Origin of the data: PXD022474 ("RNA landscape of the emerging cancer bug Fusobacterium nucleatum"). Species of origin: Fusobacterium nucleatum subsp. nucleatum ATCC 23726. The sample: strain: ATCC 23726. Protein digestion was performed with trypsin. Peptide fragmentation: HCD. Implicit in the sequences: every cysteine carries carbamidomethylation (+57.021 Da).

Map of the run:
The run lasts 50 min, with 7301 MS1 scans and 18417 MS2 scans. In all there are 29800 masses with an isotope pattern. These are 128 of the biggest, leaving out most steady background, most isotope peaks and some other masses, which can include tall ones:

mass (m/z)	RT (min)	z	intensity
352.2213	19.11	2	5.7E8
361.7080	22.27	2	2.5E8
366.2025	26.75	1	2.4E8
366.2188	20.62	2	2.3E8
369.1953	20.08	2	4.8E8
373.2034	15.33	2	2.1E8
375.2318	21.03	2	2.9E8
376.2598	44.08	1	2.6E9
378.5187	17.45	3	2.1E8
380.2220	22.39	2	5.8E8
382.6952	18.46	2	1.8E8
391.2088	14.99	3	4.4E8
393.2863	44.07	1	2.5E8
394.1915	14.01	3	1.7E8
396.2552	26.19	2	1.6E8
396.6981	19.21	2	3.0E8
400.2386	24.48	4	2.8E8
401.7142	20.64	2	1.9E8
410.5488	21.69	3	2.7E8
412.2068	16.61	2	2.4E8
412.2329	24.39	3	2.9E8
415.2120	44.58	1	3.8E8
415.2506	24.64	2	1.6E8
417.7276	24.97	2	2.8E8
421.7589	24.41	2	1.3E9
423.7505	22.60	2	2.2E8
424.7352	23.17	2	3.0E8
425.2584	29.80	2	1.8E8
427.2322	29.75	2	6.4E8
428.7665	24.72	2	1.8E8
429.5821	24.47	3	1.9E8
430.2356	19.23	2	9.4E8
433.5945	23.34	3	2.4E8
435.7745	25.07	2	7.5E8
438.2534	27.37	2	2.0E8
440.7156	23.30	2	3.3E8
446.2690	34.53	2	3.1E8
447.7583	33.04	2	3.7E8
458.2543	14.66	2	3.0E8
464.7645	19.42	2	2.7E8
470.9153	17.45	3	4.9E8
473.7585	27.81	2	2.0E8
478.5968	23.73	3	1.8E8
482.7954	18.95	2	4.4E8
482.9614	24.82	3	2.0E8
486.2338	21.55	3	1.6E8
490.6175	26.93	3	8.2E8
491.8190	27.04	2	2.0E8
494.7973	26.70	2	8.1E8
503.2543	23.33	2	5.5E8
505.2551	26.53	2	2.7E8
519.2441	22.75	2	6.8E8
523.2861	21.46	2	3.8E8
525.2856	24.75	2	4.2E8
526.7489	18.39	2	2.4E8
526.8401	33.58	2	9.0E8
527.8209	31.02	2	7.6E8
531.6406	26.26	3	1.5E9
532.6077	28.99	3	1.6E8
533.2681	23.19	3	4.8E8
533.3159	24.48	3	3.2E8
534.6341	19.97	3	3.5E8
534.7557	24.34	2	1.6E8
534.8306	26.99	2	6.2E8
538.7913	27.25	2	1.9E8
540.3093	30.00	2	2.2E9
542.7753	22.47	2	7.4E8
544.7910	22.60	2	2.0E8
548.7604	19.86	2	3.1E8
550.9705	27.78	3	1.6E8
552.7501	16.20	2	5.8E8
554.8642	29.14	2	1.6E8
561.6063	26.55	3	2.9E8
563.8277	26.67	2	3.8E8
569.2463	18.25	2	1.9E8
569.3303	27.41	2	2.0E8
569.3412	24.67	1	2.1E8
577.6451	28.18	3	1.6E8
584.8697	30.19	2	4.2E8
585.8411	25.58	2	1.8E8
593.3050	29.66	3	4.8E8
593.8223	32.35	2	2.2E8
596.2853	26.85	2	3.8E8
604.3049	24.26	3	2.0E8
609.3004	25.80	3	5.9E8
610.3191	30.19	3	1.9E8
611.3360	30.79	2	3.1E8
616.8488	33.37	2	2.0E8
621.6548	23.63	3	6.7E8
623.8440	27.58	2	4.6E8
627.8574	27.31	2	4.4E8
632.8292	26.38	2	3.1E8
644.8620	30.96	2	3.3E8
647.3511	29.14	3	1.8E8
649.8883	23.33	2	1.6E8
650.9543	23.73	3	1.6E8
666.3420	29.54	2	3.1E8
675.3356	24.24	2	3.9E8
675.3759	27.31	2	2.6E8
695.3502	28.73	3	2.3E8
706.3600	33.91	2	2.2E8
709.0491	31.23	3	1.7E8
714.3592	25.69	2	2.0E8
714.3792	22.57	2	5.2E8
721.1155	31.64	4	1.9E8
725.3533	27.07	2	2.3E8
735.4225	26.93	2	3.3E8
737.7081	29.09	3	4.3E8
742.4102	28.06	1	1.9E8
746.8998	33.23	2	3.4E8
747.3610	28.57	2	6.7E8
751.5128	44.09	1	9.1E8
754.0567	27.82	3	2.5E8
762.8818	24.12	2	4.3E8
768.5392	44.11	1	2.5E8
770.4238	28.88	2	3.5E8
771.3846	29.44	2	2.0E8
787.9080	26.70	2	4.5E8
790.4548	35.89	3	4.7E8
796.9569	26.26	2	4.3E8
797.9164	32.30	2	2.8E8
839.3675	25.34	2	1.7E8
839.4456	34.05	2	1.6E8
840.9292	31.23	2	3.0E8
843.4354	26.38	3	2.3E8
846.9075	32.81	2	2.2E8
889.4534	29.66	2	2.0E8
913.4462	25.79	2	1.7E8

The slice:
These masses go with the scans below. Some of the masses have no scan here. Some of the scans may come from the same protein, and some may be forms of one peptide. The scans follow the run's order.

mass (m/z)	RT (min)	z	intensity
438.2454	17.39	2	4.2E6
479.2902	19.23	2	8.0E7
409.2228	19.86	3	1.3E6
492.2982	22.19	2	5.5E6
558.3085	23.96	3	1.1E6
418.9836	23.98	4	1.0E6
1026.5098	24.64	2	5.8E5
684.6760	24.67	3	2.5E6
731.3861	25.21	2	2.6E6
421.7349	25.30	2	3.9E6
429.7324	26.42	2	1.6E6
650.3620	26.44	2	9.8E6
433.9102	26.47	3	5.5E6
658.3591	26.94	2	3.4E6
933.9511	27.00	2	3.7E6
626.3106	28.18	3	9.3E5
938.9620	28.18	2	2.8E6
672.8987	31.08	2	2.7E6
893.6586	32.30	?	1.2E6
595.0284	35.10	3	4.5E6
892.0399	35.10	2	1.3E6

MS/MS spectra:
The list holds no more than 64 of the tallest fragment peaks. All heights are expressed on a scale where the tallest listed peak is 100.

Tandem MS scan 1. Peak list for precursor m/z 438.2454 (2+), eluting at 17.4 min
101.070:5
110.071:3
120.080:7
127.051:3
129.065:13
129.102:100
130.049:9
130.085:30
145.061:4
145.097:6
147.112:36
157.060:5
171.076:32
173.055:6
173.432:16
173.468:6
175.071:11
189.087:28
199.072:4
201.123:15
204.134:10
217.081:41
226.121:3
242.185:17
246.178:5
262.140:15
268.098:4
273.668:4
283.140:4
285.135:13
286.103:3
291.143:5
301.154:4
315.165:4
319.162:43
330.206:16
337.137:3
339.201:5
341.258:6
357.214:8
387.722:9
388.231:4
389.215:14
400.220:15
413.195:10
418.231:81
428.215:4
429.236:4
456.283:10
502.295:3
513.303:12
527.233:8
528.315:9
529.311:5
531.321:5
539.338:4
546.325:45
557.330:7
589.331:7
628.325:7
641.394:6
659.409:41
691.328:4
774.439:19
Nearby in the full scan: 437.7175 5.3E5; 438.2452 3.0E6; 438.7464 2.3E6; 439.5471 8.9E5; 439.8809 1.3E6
Putative peptide: TDLKVGDK (99%)
From: L-erythro-3,5-diaminohexanoate dehydrogenase (kdd, Q8RHX3)
Annotated peaks:
y1-H2O 129.102
y4 418.231
y5 546.325
y3 319.162
y6 659.409
b2 217.081
y1 147.112
y1-NH3 130.085
a2 189.087
y7 774.439
int(LK) 242.185
y6++ 330.206
y2 262.140
y4-H2O 400.220
int(DLKV) 456.283
y7++ 387.722
y5-H2O 528.315
int(DLK) 357.214
b5 557.330
y6-H2O 641.394
int(GD) 173.055
int(GD-CO) 145.061
y3-H2O 301.154
b2-H2O 199.072
p-H2O++ 429.236
y5++ 273.668

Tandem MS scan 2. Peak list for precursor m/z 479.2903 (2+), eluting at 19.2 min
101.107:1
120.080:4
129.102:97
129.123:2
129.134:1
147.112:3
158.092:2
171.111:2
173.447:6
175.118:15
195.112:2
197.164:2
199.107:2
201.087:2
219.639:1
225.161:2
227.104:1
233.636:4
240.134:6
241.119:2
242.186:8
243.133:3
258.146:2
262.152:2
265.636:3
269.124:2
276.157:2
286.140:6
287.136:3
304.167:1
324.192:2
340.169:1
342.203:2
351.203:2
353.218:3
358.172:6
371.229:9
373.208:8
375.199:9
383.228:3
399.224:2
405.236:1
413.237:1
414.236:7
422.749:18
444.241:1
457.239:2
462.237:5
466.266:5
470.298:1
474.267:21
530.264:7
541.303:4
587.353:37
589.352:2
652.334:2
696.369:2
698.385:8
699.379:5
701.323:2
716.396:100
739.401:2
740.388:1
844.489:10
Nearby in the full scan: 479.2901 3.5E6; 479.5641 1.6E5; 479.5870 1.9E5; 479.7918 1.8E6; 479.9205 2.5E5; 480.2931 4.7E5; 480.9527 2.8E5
Putative peptide: IKEIVAER (99%)
From: L-erythro-3,5-diaminohexanoate dehydrogenase (kdd, Q8RHX3)
Annotated peaks:
y6 716.396
y5 587.353
y4 474.267
y7++ 422.749
y1 175.118
y7 844.489
y3 375.199
b3 371.229
y6-H2O 698.385
b2 242.186
y7-NH3++ 414.236
y3-NH3 358.172
int(KE-H2O) 240.134
b7-H2O++ 383.228
y2-NH3 287.136
int(EI) 243.133
b3-H2O 353.218
b2-NH3 225.161
y4-NH3 457.239
int(KE) 258.146
y1-NH3 158.092
int(EIV) 342.203
int(AE) 201.087
int(EIV-H2O) 324.192
int(KEIV) 470.298
int(EIVA) 413.237
immonium K 101.107

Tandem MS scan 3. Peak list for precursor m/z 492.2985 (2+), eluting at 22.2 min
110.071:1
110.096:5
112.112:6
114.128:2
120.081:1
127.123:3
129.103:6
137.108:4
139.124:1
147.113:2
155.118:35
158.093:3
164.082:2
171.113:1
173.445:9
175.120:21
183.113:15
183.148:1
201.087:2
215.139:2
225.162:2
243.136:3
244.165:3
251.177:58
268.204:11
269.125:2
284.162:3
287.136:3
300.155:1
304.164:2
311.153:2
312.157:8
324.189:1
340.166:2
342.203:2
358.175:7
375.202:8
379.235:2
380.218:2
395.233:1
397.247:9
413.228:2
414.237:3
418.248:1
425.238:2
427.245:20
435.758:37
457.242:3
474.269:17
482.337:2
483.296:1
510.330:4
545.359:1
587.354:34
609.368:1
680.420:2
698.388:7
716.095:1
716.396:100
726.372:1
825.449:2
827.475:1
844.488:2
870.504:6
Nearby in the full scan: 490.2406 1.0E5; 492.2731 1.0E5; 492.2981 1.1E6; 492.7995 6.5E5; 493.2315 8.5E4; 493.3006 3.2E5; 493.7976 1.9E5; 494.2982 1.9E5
Relative to scan 2, the neutral mass is about 26.02 Da heavier. Shared peaks include that scan's y1, y3, y4, y5, y6 and y7. Moved by the same mass: scan 2's b2 to 268.204, b3 to 397.247.
Putative peptide: [+26.0157]-IKEIVAER (70%)
From: L-erythro-3,5-diaminohexanoate dehydrogenase (kdd, Q8RHX3), if the peptide is right
Annotated peaks:
y6 716.396
b2-NH3 251.177
y5 587.354
y1 175.120
y4 474.269
b2 268.204
b3 397.247
y3 375.202
y6-H2O 698.388
y3-NH3 358.175
a1 112.112
b4 510.330
y7-NH3++ 414.237
y2-NH3 287.136
int(EI) 243.136
y4-NH3 457.242
y1-NH3 158.093
y2 304.164
int(AE) 201.087
b3-NH3 380.218
int(EIV) 342.203
y7 844.488
int(EI-CO) 215.139
b3-H2O 379.235
a4 482.337
p-H2O++ 483.296
int(VA) 171.113
int(VAE) 300.155

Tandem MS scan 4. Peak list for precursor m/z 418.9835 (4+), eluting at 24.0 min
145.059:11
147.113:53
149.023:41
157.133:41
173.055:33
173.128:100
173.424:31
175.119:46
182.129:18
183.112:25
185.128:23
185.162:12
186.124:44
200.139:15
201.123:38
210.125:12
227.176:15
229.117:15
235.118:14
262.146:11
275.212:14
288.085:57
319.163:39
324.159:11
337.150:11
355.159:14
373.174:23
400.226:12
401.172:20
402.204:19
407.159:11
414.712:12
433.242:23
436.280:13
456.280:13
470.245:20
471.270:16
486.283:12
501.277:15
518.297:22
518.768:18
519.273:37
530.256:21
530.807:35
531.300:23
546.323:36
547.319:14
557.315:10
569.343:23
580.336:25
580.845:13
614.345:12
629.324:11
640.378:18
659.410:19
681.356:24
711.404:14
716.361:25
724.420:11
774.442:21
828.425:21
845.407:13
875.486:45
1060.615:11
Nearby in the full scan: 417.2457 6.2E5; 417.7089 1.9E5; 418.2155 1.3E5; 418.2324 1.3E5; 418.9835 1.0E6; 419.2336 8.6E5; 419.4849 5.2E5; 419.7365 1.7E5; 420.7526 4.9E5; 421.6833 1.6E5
Compared with scan 1, this peptide measures about 797.43 Da heavier. Recurring here: scan 1's y1, y2, y3, y5, y6 and y7.
Putative peptide: IGDDLVGKTDLKVGDK (99%)
From: L-erythro-3,5-diaminohexanoate dehydrogenase (kdd, Q8RHX3)
Annotated peaks:
int(GDD) 288.085
y1 147.113
y8 875.486
y3 319.163
y5 546.323
y10++ 530.807
y11++ 580.336
a4 373.174
y7 774.442
b4 401.172
int(GKTD) 402.204
y6 659.410
b14+++ 471.270
y4-H2O 400.226
y2 262.146
y10 1060.615

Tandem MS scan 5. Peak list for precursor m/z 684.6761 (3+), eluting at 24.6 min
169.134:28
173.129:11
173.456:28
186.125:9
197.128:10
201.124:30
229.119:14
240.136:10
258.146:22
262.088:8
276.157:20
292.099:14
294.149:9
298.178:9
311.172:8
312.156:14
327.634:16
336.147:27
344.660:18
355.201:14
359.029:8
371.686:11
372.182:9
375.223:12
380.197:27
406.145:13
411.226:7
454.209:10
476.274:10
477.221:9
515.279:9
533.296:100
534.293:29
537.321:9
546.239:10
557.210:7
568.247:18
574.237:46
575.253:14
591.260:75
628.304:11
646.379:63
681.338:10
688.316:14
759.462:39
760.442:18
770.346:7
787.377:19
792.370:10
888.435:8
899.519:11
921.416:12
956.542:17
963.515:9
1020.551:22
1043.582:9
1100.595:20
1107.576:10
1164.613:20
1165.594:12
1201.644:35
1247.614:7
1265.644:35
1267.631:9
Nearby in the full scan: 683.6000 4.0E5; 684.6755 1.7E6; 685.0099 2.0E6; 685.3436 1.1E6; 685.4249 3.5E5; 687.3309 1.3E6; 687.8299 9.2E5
Putative peptide: GKM[+31.9898]QNPVTGSGGM[+15.9949]LIGTVEK (85%)
From: L-erythro-3,5-diaminohexanoate dehydrogenase (kdd, Q8RHX3)
Annotated peaks:
y5 533.296
b5 591.260
y6 646.379
b5-NH3 574.237
y7 759.462
y13 1265.644
y13-CH4SO 1201.644
int(VT) 201.124
int(PV-CO) 169.134
b6-NH3++ 336.147
y2-H2O 258.146
y10 1020.551
y2 276.157
y12-CH4SO 1100.595
y12 1164.613
b7 787.377
b6++ 344.660
y10-CH4SO 956.542
int(PVTG) 355.201
b6 688.316
int(VE) 229.119
int(M[+31.9898]Q) 292.099
y3 375.223
int(VT-CO) 173.129
y9-CH4SO 899.519
int(PV) 197.128
y4 476.274
y11 1107.576
y11-CH4SO 1043.582
int(PVT) 298.178
y9 963.515
b4 477.221
b2 186.125
y5-H2O 515.279
b8 888.435
int(GGM[+15.9949]) 262.088
int(NPV) 311.172
b7-NH3 770.346
y13-H2O 1247.614

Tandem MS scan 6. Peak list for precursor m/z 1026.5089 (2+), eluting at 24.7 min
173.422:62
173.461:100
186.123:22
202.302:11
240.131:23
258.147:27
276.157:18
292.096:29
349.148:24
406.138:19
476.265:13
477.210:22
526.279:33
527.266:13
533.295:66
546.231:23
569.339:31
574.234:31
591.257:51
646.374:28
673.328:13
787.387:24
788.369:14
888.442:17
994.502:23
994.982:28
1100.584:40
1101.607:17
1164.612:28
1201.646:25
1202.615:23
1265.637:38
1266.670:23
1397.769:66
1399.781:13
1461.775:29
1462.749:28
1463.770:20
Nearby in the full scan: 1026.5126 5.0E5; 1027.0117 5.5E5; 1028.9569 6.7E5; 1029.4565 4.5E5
Same neutral mass as scan 5, in a different charge state and at about the same time. Shared peaks include scan 5's b7, b8, y2, y4, y5, y6, y12 and y13.
Putative peptide: GKM[+31.9898]QNPVTGSGGM[+15.9949]LIGTVEK (90%)
From: L-erythro-3,5-diaminohexanoate dehydrogenase (kdd, Q8RHX3)
Annotated peaks:
y5 533.295
y15-CH4SO 1397.769
b5 591.257
y13 1265.637
b5-NH3 574.234
y15 1461.775
y6 646.374
y12 1164.612
y2-H2O 258.147
y13-CH4SO 1201.646
b3 349.148
b7 787.387
b4 477.210
b2 186.123
int(M[+31.9898]QN) 406.138
y2 276.157
b8 888.442
y4 476.265

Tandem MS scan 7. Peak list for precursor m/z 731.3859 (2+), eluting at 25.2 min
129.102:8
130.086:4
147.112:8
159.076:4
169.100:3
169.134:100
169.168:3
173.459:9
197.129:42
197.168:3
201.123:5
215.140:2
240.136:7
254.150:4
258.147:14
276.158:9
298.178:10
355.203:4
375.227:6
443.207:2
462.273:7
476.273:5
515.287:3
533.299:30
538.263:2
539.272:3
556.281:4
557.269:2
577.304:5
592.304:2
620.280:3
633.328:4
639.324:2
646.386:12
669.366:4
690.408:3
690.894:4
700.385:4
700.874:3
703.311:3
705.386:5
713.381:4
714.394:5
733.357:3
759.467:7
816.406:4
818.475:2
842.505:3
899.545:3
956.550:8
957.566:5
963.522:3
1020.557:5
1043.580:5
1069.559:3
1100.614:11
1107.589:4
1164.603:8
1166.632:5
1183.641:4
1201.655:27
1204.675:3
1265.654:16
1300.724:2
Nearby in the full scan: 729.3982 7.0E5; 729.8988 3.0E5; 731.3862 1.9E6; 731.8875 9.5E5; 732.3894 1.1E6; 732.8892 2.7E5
Compared with scan 6, the neutral mass is about 590.25 Da lighter. The peaks in common include scan 6's y2, y4, y5, y6, y12 and y13.
Putative peptide: PVTGSGGM[+15.9949]LIGTVEK (99%)
From: L-erythro-3,5-diaminohexanoate dehydrogenase (kdd, Q8RHX3)
Annotated peaks:
a2 169.134
b2 197.129
y5 533.299
y13-CH4SO 1201.655
y13 1265.654
y2-H2O 258.147
y6 646.386
b3 298.178
y2 276.158
y12 1164.603
y1-H2O 129.102
y1 147.112
y10-CH4SO 956.550
y7 759.467
y3 375.227
y10 1020.557
int(VT) 201.123
y4 476.273
y11-CH4SO 1043.580
b7 556.281
b4 355.203
y11 1107.589
b9 816.406
y1-NH3 130.086
int(TG) 159.076
y13++ 633.328
y8-CH4SO 842.505
y9 963.522
y5-H2O 515.287
b12-H2O 1069.559
b8 703.311
y14-CH4SO 1300.724
b7-H2O 538.263

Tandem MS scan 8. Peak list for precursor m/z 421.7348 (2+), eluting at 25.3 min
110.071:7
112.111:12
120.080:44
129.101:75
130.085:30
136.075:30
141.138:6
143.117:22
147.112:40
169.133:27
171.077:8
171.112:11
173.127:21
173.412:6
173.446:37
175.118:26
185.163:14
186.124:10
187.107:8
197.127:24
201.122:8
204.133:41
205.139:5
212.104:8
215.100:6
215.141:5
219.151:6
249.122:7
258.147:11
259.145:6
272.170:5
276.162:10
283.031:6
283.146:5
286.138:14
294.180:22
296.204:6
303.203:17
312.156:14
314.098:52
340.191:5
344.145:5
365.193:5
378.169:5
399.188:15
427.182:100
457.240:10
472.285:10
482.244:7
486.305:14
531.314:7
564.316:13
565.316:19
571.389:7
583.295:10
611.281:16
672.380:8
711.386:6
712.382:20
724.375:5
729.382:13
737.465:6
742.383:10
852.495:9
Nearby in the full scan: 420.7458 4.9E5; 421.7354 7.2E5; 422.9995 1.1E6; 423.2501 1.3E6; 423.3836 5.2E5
Putative peptide: unassigned

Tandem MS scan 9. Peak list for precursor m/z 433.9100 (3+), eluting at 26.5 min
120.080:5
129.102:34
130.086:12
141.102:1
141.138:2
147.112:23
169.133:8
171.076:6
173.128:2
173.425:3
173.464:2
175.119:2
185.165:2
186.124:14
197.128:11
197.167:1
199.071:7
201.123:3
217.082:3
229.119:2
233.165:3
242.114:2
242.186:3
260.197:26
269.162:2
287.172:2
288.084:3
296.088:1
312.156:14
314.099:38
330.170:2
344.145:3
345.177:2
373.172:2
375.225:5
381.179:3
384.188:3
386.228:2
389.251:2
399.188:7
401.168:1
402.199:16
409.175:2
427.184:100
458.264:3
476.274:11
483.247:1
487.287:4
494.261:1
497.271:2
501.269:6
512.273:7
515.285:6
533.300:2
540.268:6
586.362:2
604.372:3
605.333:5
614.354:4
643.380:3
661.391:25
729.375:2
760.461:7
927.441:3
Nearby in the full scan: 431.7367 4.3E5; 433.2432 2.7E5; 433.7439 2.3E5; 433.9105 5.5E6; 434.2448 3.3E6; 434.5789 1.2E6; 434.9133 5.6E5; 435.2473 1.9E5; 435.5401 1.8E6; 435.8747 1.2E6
Putative peptide: [+26.0157]-IGDDLVGKTDLK (90%)
From: L-erythro-3,5-diaminohexanoate dehydrogenase (kdd, Q8RHX3)
Annotated peaks:
b4 427.184
y1-H2O 129.102
y2 260.197
y6 661.391
y1 147.112
int(GKTD) 402.199
b3 312.156
int(GK) 186.124
y1-NH3 130.086
b2 197.128
y4 476.274
a2 169.133
a5 512.273
int(TD-H2O) 199.071
y7 760.461
a4 399.188
b5 540.268
y3 375.225
y2-H2O 242.186
y5 604.372
y4-H2O 458.264
int(DL-CO) 201.123
int(GDD) 288.084
y6-H2O 643.380
int(DDL) 344.145
int(TD) 217.082
y5-H2O 586.362
int(KTD) 345.177
b4-H2O 409.175
int(GKT) 287.172
int(DL) 229.119
int(GKT-H2O) 269.162
int(GDDL) 401.168

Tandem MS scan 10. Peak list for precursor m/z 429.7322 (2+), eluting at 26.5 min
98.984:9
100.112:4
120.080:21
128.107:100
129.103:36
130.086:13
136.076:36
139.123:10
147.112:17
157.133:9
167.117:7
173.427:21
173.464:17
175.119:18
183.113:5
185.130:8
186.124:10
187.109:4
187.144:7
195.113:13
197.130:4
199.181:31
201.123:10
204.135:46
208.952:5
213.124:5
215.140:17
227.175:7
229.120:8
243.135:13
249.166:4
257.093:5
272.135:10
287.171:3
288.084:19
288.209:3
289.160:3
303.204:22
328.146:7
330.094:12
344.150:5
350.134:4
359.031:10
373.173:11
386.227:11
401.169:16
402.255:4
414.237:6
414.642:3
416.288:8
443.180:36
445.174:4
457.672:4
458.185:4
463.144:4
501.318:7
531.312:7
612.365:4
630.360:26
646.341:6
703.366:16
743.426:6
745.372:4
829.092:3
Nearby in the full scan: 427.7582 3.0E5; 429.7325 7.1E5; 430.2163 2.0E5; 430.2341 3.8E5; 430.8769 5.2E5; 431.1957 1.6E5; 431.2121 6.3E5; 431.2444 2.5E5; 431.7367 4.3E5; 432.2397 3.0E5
Putative peptide: [+42.0106]-IGDDLVGK (90%)
From: L-erythro-3,5-diaminohexanoate dehydrogenase (kdd, Q8RHX3)
Annotated peaks:
a1 128.107
y2 204.135
b4 443.180
y1-H2O 129.103
y3 303.204
int(GDD) 288.084
y1 147.112
int(GDDL) 401.169
y7 703.366
y1-NH3 130.086
b2-H2O 195.113
y2-H2O 186.124
a2 185.130
y4 416.288
b3 328.146
y5 531.312
y6 646.341
b2 213.124
y2-NH3 187.109

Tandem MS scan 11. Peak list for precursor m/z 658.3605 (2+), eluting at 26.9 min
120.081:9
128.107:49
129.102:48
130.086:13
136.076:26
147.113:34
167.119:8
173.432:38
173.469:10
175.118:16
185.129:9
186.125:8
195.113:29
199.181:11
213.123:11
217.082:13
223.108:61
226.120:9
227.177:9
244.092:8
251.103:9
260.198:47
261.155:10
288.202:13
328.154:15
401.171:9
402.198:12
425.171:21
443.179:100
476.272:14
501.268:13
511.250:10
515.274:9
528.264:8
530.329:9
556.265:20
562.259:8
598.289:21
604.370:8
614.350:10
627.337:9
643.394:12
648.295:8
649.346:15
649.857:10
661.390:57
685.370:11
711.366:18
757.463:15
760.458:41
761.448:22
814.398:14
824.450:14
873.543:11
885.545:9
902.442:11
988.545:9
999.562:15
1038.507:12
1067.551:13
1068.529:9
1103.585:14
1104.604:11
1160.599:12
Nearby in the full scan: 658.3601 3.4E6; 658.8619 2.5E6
Against scan 10, the neutral mass is about 457.26 Da heavier. The peaks in common include that scan's b2, b3, b4 and y1. Moved by the same mass: scan 10's y2 to 661.390 (y6 here), y3 to 760.458 (y7 here), y4 to 873.543 (y8 here), y6 to 1103.585 (y10 here), y7 to 1160.599 (y11 here).
Putative peptide: [+42.0106]-IGDDLVGKTDLK (85%)
From: L-erythro-3,5-diaminohexanoate dehydrogenase (kdd, Q8RHX3)
Annotated peaks:
b4 443.179
y6 661.390
a1 128.107
y1-H2O 129.102
y2 260.198
y7 760.458
y1 147.113
b2-H2O 195.113
b4-H2O 425.171
b5 556.265
p-H2O++ 649.346
b3 328.154
y10 1103.585
y4 476.272
int(TD) 217.082
y1-NH3 130.086
int(GKTD) 402.198
b10-H2O 1038.507
y11 1160.599
b2 213.123
y8 873.543
p-NH3++ 649.857
int(GDDL) 401.171
a2 185.129
y5 604.370
int(GK) 186.125

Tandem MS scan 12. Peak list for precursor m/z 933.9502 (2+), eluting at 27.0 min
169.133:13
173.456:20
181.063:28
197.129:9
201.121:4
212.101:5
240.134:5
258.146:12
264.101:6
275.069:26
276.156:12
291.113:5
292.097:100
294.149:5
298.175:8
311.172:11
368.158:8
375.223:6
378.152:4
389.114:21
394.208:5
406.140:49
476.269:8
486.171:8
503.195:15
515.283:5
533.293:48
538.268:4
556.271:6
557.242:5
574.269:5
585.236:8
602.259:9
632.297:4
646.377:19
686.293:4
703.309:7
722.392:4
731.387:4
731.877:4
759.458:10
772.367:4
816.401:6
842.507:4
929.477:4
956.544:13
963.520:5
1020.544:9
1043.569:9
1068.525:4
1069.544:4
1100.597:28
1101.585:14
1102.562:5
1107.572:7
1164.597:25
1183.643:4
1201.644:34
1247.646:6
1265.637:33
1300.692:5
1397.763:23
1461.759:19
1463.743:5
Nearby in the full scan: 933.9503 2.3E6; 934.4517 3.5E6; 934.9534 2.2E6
Compared with scan 6, the neutral mass is about 185.12 Da lighter. Shared peaks include scan 6's y2, y4, y5, y6, y12, y13 and y15. Moved by the same mass: that scan's b4 to 292.097 (b2 here), b5 to 406.140 (b3 here), b7 to 602.259 (b5 here), b8 to 703.309 (b6 here).
Putative peptide: M[+31.9898]QNPVTGSGGM[+15.9949]LIGTVEK (90%)
From: L-erythro-3,5-diaminohexanoate dehydrogenase (kdd, Q8RHX3)
Annotated peaks:
b2 292.097
b3 406.140
y5 533.293
y13-CH4SO 1201.644
y13 1265.637
y12-CH4SO 1100.597
b2-NH3 275.069
y12 1164.597
y15-CH4SO 1397.763
b3-NH3 389.114
y6 646.377
y15 1461.759
b4 503.195
y10-CH4SO 956.544
int(PV-CO) 169.133
y2-H2O 258.146
y2 276.156
int(NPV) 311.172
y7 759.458
y10 1020.544
b5 602.259
int(PV) 197.129
y11-CH4SO 1043.569
int(PVT) 298.175
y4 476.269
b5-NH3 585.236
b4-NH3 486.171
y11 1107.572
b6 703.309
y13-H2O 1247.646
y3 375.223
a2 264.101
y9 963.520
y5-H2O 515.283
a5 574.269
y15++ 731.387

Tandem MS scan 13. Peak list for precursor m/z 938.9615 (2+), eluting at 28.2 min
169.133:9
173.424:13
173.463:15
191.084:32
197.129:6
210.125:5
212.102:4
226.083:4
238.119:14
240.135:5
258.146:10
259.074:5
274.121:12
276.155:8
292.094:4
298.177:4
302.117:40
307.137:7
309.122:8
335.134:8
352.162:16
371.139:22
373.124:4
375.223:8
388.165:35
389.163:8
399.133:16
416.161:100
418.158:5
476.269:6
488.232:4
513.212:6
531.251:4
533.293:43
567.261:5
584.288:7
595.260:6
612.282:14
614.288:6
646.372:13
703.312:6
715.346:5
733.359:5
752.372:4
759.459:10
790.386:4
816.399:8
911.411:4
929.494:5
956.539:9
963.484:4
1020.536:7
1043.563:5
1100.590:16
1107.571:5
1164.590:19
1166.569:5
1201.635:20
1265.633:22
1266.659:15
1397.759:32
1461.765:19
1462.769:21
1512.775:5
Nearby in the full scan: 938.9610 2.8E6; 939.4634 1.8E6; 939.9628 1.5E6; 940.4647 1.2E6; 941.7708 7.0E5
Compared with scan 12, the neutral mass is about 10.02 Da heavier. Recurring here: that scan's y5, y6, y7, y10, y11, y12, y13 and y15. Shifted by that mass: that scan's b2 to 302.117, b3 to 416.161, b4 to 513.212, b5 to 612.282.
Putative peptide: [+42.0106]-MQNPVTGSGGM[+15.9949]LIGTVEK (85%)
From: L-erythro-3,5-diaminohexanoate dehydrogenase (kdd, Q8RHX3)
Annotated peaks:
b3 416.161
y5 533.293
b2 302.117
a3 388.165
y15-CH4SO 1397.759
y13 1265.633
y15 isotope 1462.769
y13-CH4SO 1201.635
y12 1164.590
y15 1461.765
y12-CH4SO 1100.590
b3-NH3 399.133
b5 612.282
y6 646.372
a2 274.121
y7 759.459
y2-H2O 258.146
int(PV-CO) 169.133
y10-CH4SO 956.539
y3 375.223
y2 276.155
a5 584.288
y10 1020.536
y4 476.269
int(PV) 197.129
b4 513.212
b5-NH3 595.260
y11 1107.571
int(NP) 212.102
int(PVT) 298.177

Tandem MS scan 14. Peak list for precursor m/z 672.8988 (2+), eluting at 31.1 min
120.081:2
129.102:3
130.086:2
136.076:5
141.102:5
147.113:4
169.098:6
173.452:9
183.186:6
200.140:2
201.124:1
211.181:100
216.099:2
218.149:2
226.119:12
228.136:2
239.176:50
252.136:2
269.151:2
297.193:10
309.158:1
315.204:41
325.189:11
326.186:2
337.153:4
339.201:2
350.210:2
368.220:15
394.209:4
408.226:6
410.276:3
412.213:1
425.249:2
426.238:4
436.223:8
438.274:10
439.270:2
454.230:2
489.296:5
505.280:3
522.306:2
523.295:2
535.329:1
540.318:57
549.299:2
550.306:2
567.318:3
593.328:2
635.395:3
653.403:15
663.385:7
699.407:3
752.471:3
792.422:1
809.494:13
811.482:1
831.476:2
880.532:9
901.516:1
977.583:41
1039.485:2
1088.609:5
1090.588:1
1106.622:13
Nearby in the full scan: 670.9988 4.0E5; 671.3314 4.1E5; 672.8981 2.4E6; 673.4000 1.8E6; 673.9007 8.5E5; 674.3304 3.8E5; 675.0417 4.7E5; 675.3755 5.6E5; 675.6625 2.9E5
Putative peptide: [+26.0157]-VIEPAGVLPQPAK (85%)
From: L-erythro-3,5-diaminohexanoate dehydrogenase (kdd, Q8RHX3)
Annotated peaks:
a2 211.181
y5 540.318
b2 239.176
y3 315.204
y10 977.583
b3 368.220
y6 653.403
y8 809.494
y11 1106.622
int(PQ) 226.119
int(PAGV) 325.189
int(VLPQ) 438.274
y3-H2O 297.193
y9 880.532
int(PA) 169.098
y11-H2O 1088.609
y10++ 489.296
int(PA-CO) 141.102
y1 147.113
y4-NH3 426.238
int(PQPA) 394.209
y1-H2O 129.102
y7 752.471
y2-H2O 200.140
int(AGV) 228.136
b6 593.328
y5-NH3 523.295
y2 218.149
b3-H2O 350.210
y1-NH3 130.086
y2-NH3 201.124
int(PAGVLP) 535.329

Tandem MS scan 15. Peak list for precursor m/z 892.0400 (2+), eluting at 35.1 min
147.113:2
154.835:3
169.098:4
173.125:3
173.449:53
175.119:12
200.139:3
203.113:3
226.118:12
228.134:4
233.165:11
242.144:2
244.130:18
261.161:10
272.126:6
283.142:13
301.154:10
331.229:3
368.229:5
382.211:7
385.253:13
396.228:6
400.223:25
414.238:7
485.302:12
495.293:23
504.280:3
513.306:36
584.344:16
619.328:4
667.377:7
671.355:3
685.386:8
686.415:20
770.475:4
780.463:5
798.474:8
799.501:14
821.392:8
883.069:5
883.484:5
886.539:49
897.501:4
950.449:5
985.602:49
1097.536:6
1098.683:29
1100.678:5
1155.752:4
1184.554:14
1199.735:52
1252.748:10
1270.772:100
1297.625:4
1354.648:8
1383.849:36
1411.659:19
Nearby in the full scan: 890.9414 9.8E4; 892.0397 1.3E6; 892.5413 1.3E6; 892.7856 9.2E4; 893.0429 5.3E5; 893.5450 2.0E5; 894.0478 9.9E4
Putative peptide: VGDKIATLVSLSLTPLR (99%)
From: L-erythro-3,5-diaminohexanoate dehydrogenase (kdd, Q8RHX3)
Annotated peaks:
y12 1270.772
y11 1199.735
y8 886.539
y9 985.602
b5 513.306
y13 1383.849
y10 1098.683
b4 400.223
b5-H2O 495.293
y6 686.415
a3 244.130
b6 584.344
y7 799.501
y3 385.253
y1 175.119
y12-H2O 1252.748
b7 685.386
b8 798.474
b4-H2O 382.211
b7-H2O 667.377
b3 272.126
y3-NH3 368.229
b8-H2O 780.463
a8 770.475

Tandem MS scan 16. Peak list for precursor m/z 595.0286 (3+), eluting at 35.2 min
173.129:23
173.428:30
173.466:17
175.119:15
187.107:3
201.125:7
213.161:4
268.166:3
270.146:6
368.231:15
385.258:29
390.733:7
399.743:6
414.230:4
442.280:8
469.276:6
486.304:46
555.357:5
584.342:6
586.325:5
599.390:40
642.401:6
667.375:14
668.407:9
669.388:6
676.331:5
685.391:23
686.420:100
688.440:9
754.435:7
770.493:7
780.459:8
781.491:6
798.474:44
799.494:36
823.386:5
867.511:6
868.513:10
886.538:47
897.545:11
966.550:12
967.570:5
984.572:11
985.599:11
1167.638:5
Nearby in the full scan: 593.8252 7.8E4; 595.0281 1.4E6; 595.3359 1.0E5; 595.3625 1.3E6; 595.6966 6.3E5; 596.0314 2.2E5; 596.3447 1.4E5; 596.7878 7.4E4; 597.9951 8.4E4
The same neutral mass as scan 15, at another charge and at about the same time. The peaks in common include scan 15's b7, b8, y1, y3, y6, y7, y8 and y9.
Putative peptide: VGDKIATLVSLSLTPLR (99%)
From: L-erythro-3,5-diaminohexanoate dehydrogenase (kdd, Q8RHX3)
Annotated peaks:
y6 686.420
y8 886.538
y4 486.304
b8 798.474
y5 599.390
y7 799.494
y3 385.258
b7 685.391
int(SL-CO) 173.129
y3-NH3 368.231
y1 175.119
b7-H2O 667.375
y9 985.599
b9 897.545
b10 984.572
y6-H2O 668.407
b8-H2O 780.459
int(SL) 201.125
b8-H2O++ 390.733
b6 584.342
y6-NH3 669.388
y7-H2O 781.491
y4-NH3 469.276
b8++ 399.743
int(LV) 213.161
int(VS) 187.107

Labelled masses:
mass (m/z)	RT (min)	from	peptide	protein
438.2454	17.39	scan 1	TDLKVGDK	kdd
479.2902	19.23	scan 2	IKEIVAER	kdd
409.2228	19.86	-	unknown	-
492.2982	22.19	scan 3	[+26.0157]-IKEIVAER (uncertain)	kdd, if the peptide is right
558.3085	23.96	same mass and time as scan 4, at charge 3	IGDDLVGKTDLKVGDK	kdd
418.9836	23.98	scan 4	IGDDLVGKTDLKVGDK	kdd
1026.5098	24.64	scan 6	GKM[+31.9898]QNPVTGSGGM[+15.9949]LIGTVEK	kdd
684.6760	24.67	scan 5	GKM[+31.9898]QNPVTGSGGM[+15.9949]LIGTVEK	kdd
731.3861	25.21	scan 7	PVTGSGGM[+15.9949]LIGTVEK	kdd
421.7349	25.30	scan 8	unknown	-
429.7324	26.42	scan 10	[+42.0106]-IGDDLVGK	kdd
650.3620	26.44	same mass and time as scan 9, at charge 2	[+26.0157]-IGDDLVGKTDLK	kdd
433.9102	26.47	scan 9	[+26.0157]-IGDDLVGKTDLK	kdd
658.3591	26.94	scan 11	[+42.0106]-IGDDLVGKTDLK	kdd
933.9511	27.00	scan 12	M[+31.9898]QNPVTGSGGM[+15.9949]LIGTVEK	kdd
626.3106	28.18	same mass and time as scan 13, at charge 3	[+42.0106]-MQNPVTGSGGM[+15.9949]LIGTVEK	kdd
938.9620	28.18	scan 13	[+42.0106]-MQNPVTGSGGM[+15.9949]LIGTVEK	kdd
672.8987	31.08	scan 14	[+26.0157]-VIEPAGVLPQPAK	kdd
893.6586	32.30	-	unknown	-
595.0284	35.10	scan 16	VGDKIATLVSLSLTPLR	kdd
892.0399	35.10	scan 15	VGDKIATLVSLSLTPLR	kdd

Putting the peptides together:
- Scans 1, 2, 4, 5, 6, 7, 9, 10, 11, 12, 13, 14, 15 and 16: 10 peptides of L-erythro-3,5-diaminohexanoate dehydrogenase (kdd, Q8RHX3). These scans cover residues 12-24 and 69-125 of its 345 residues. Scan 3 may belong here too.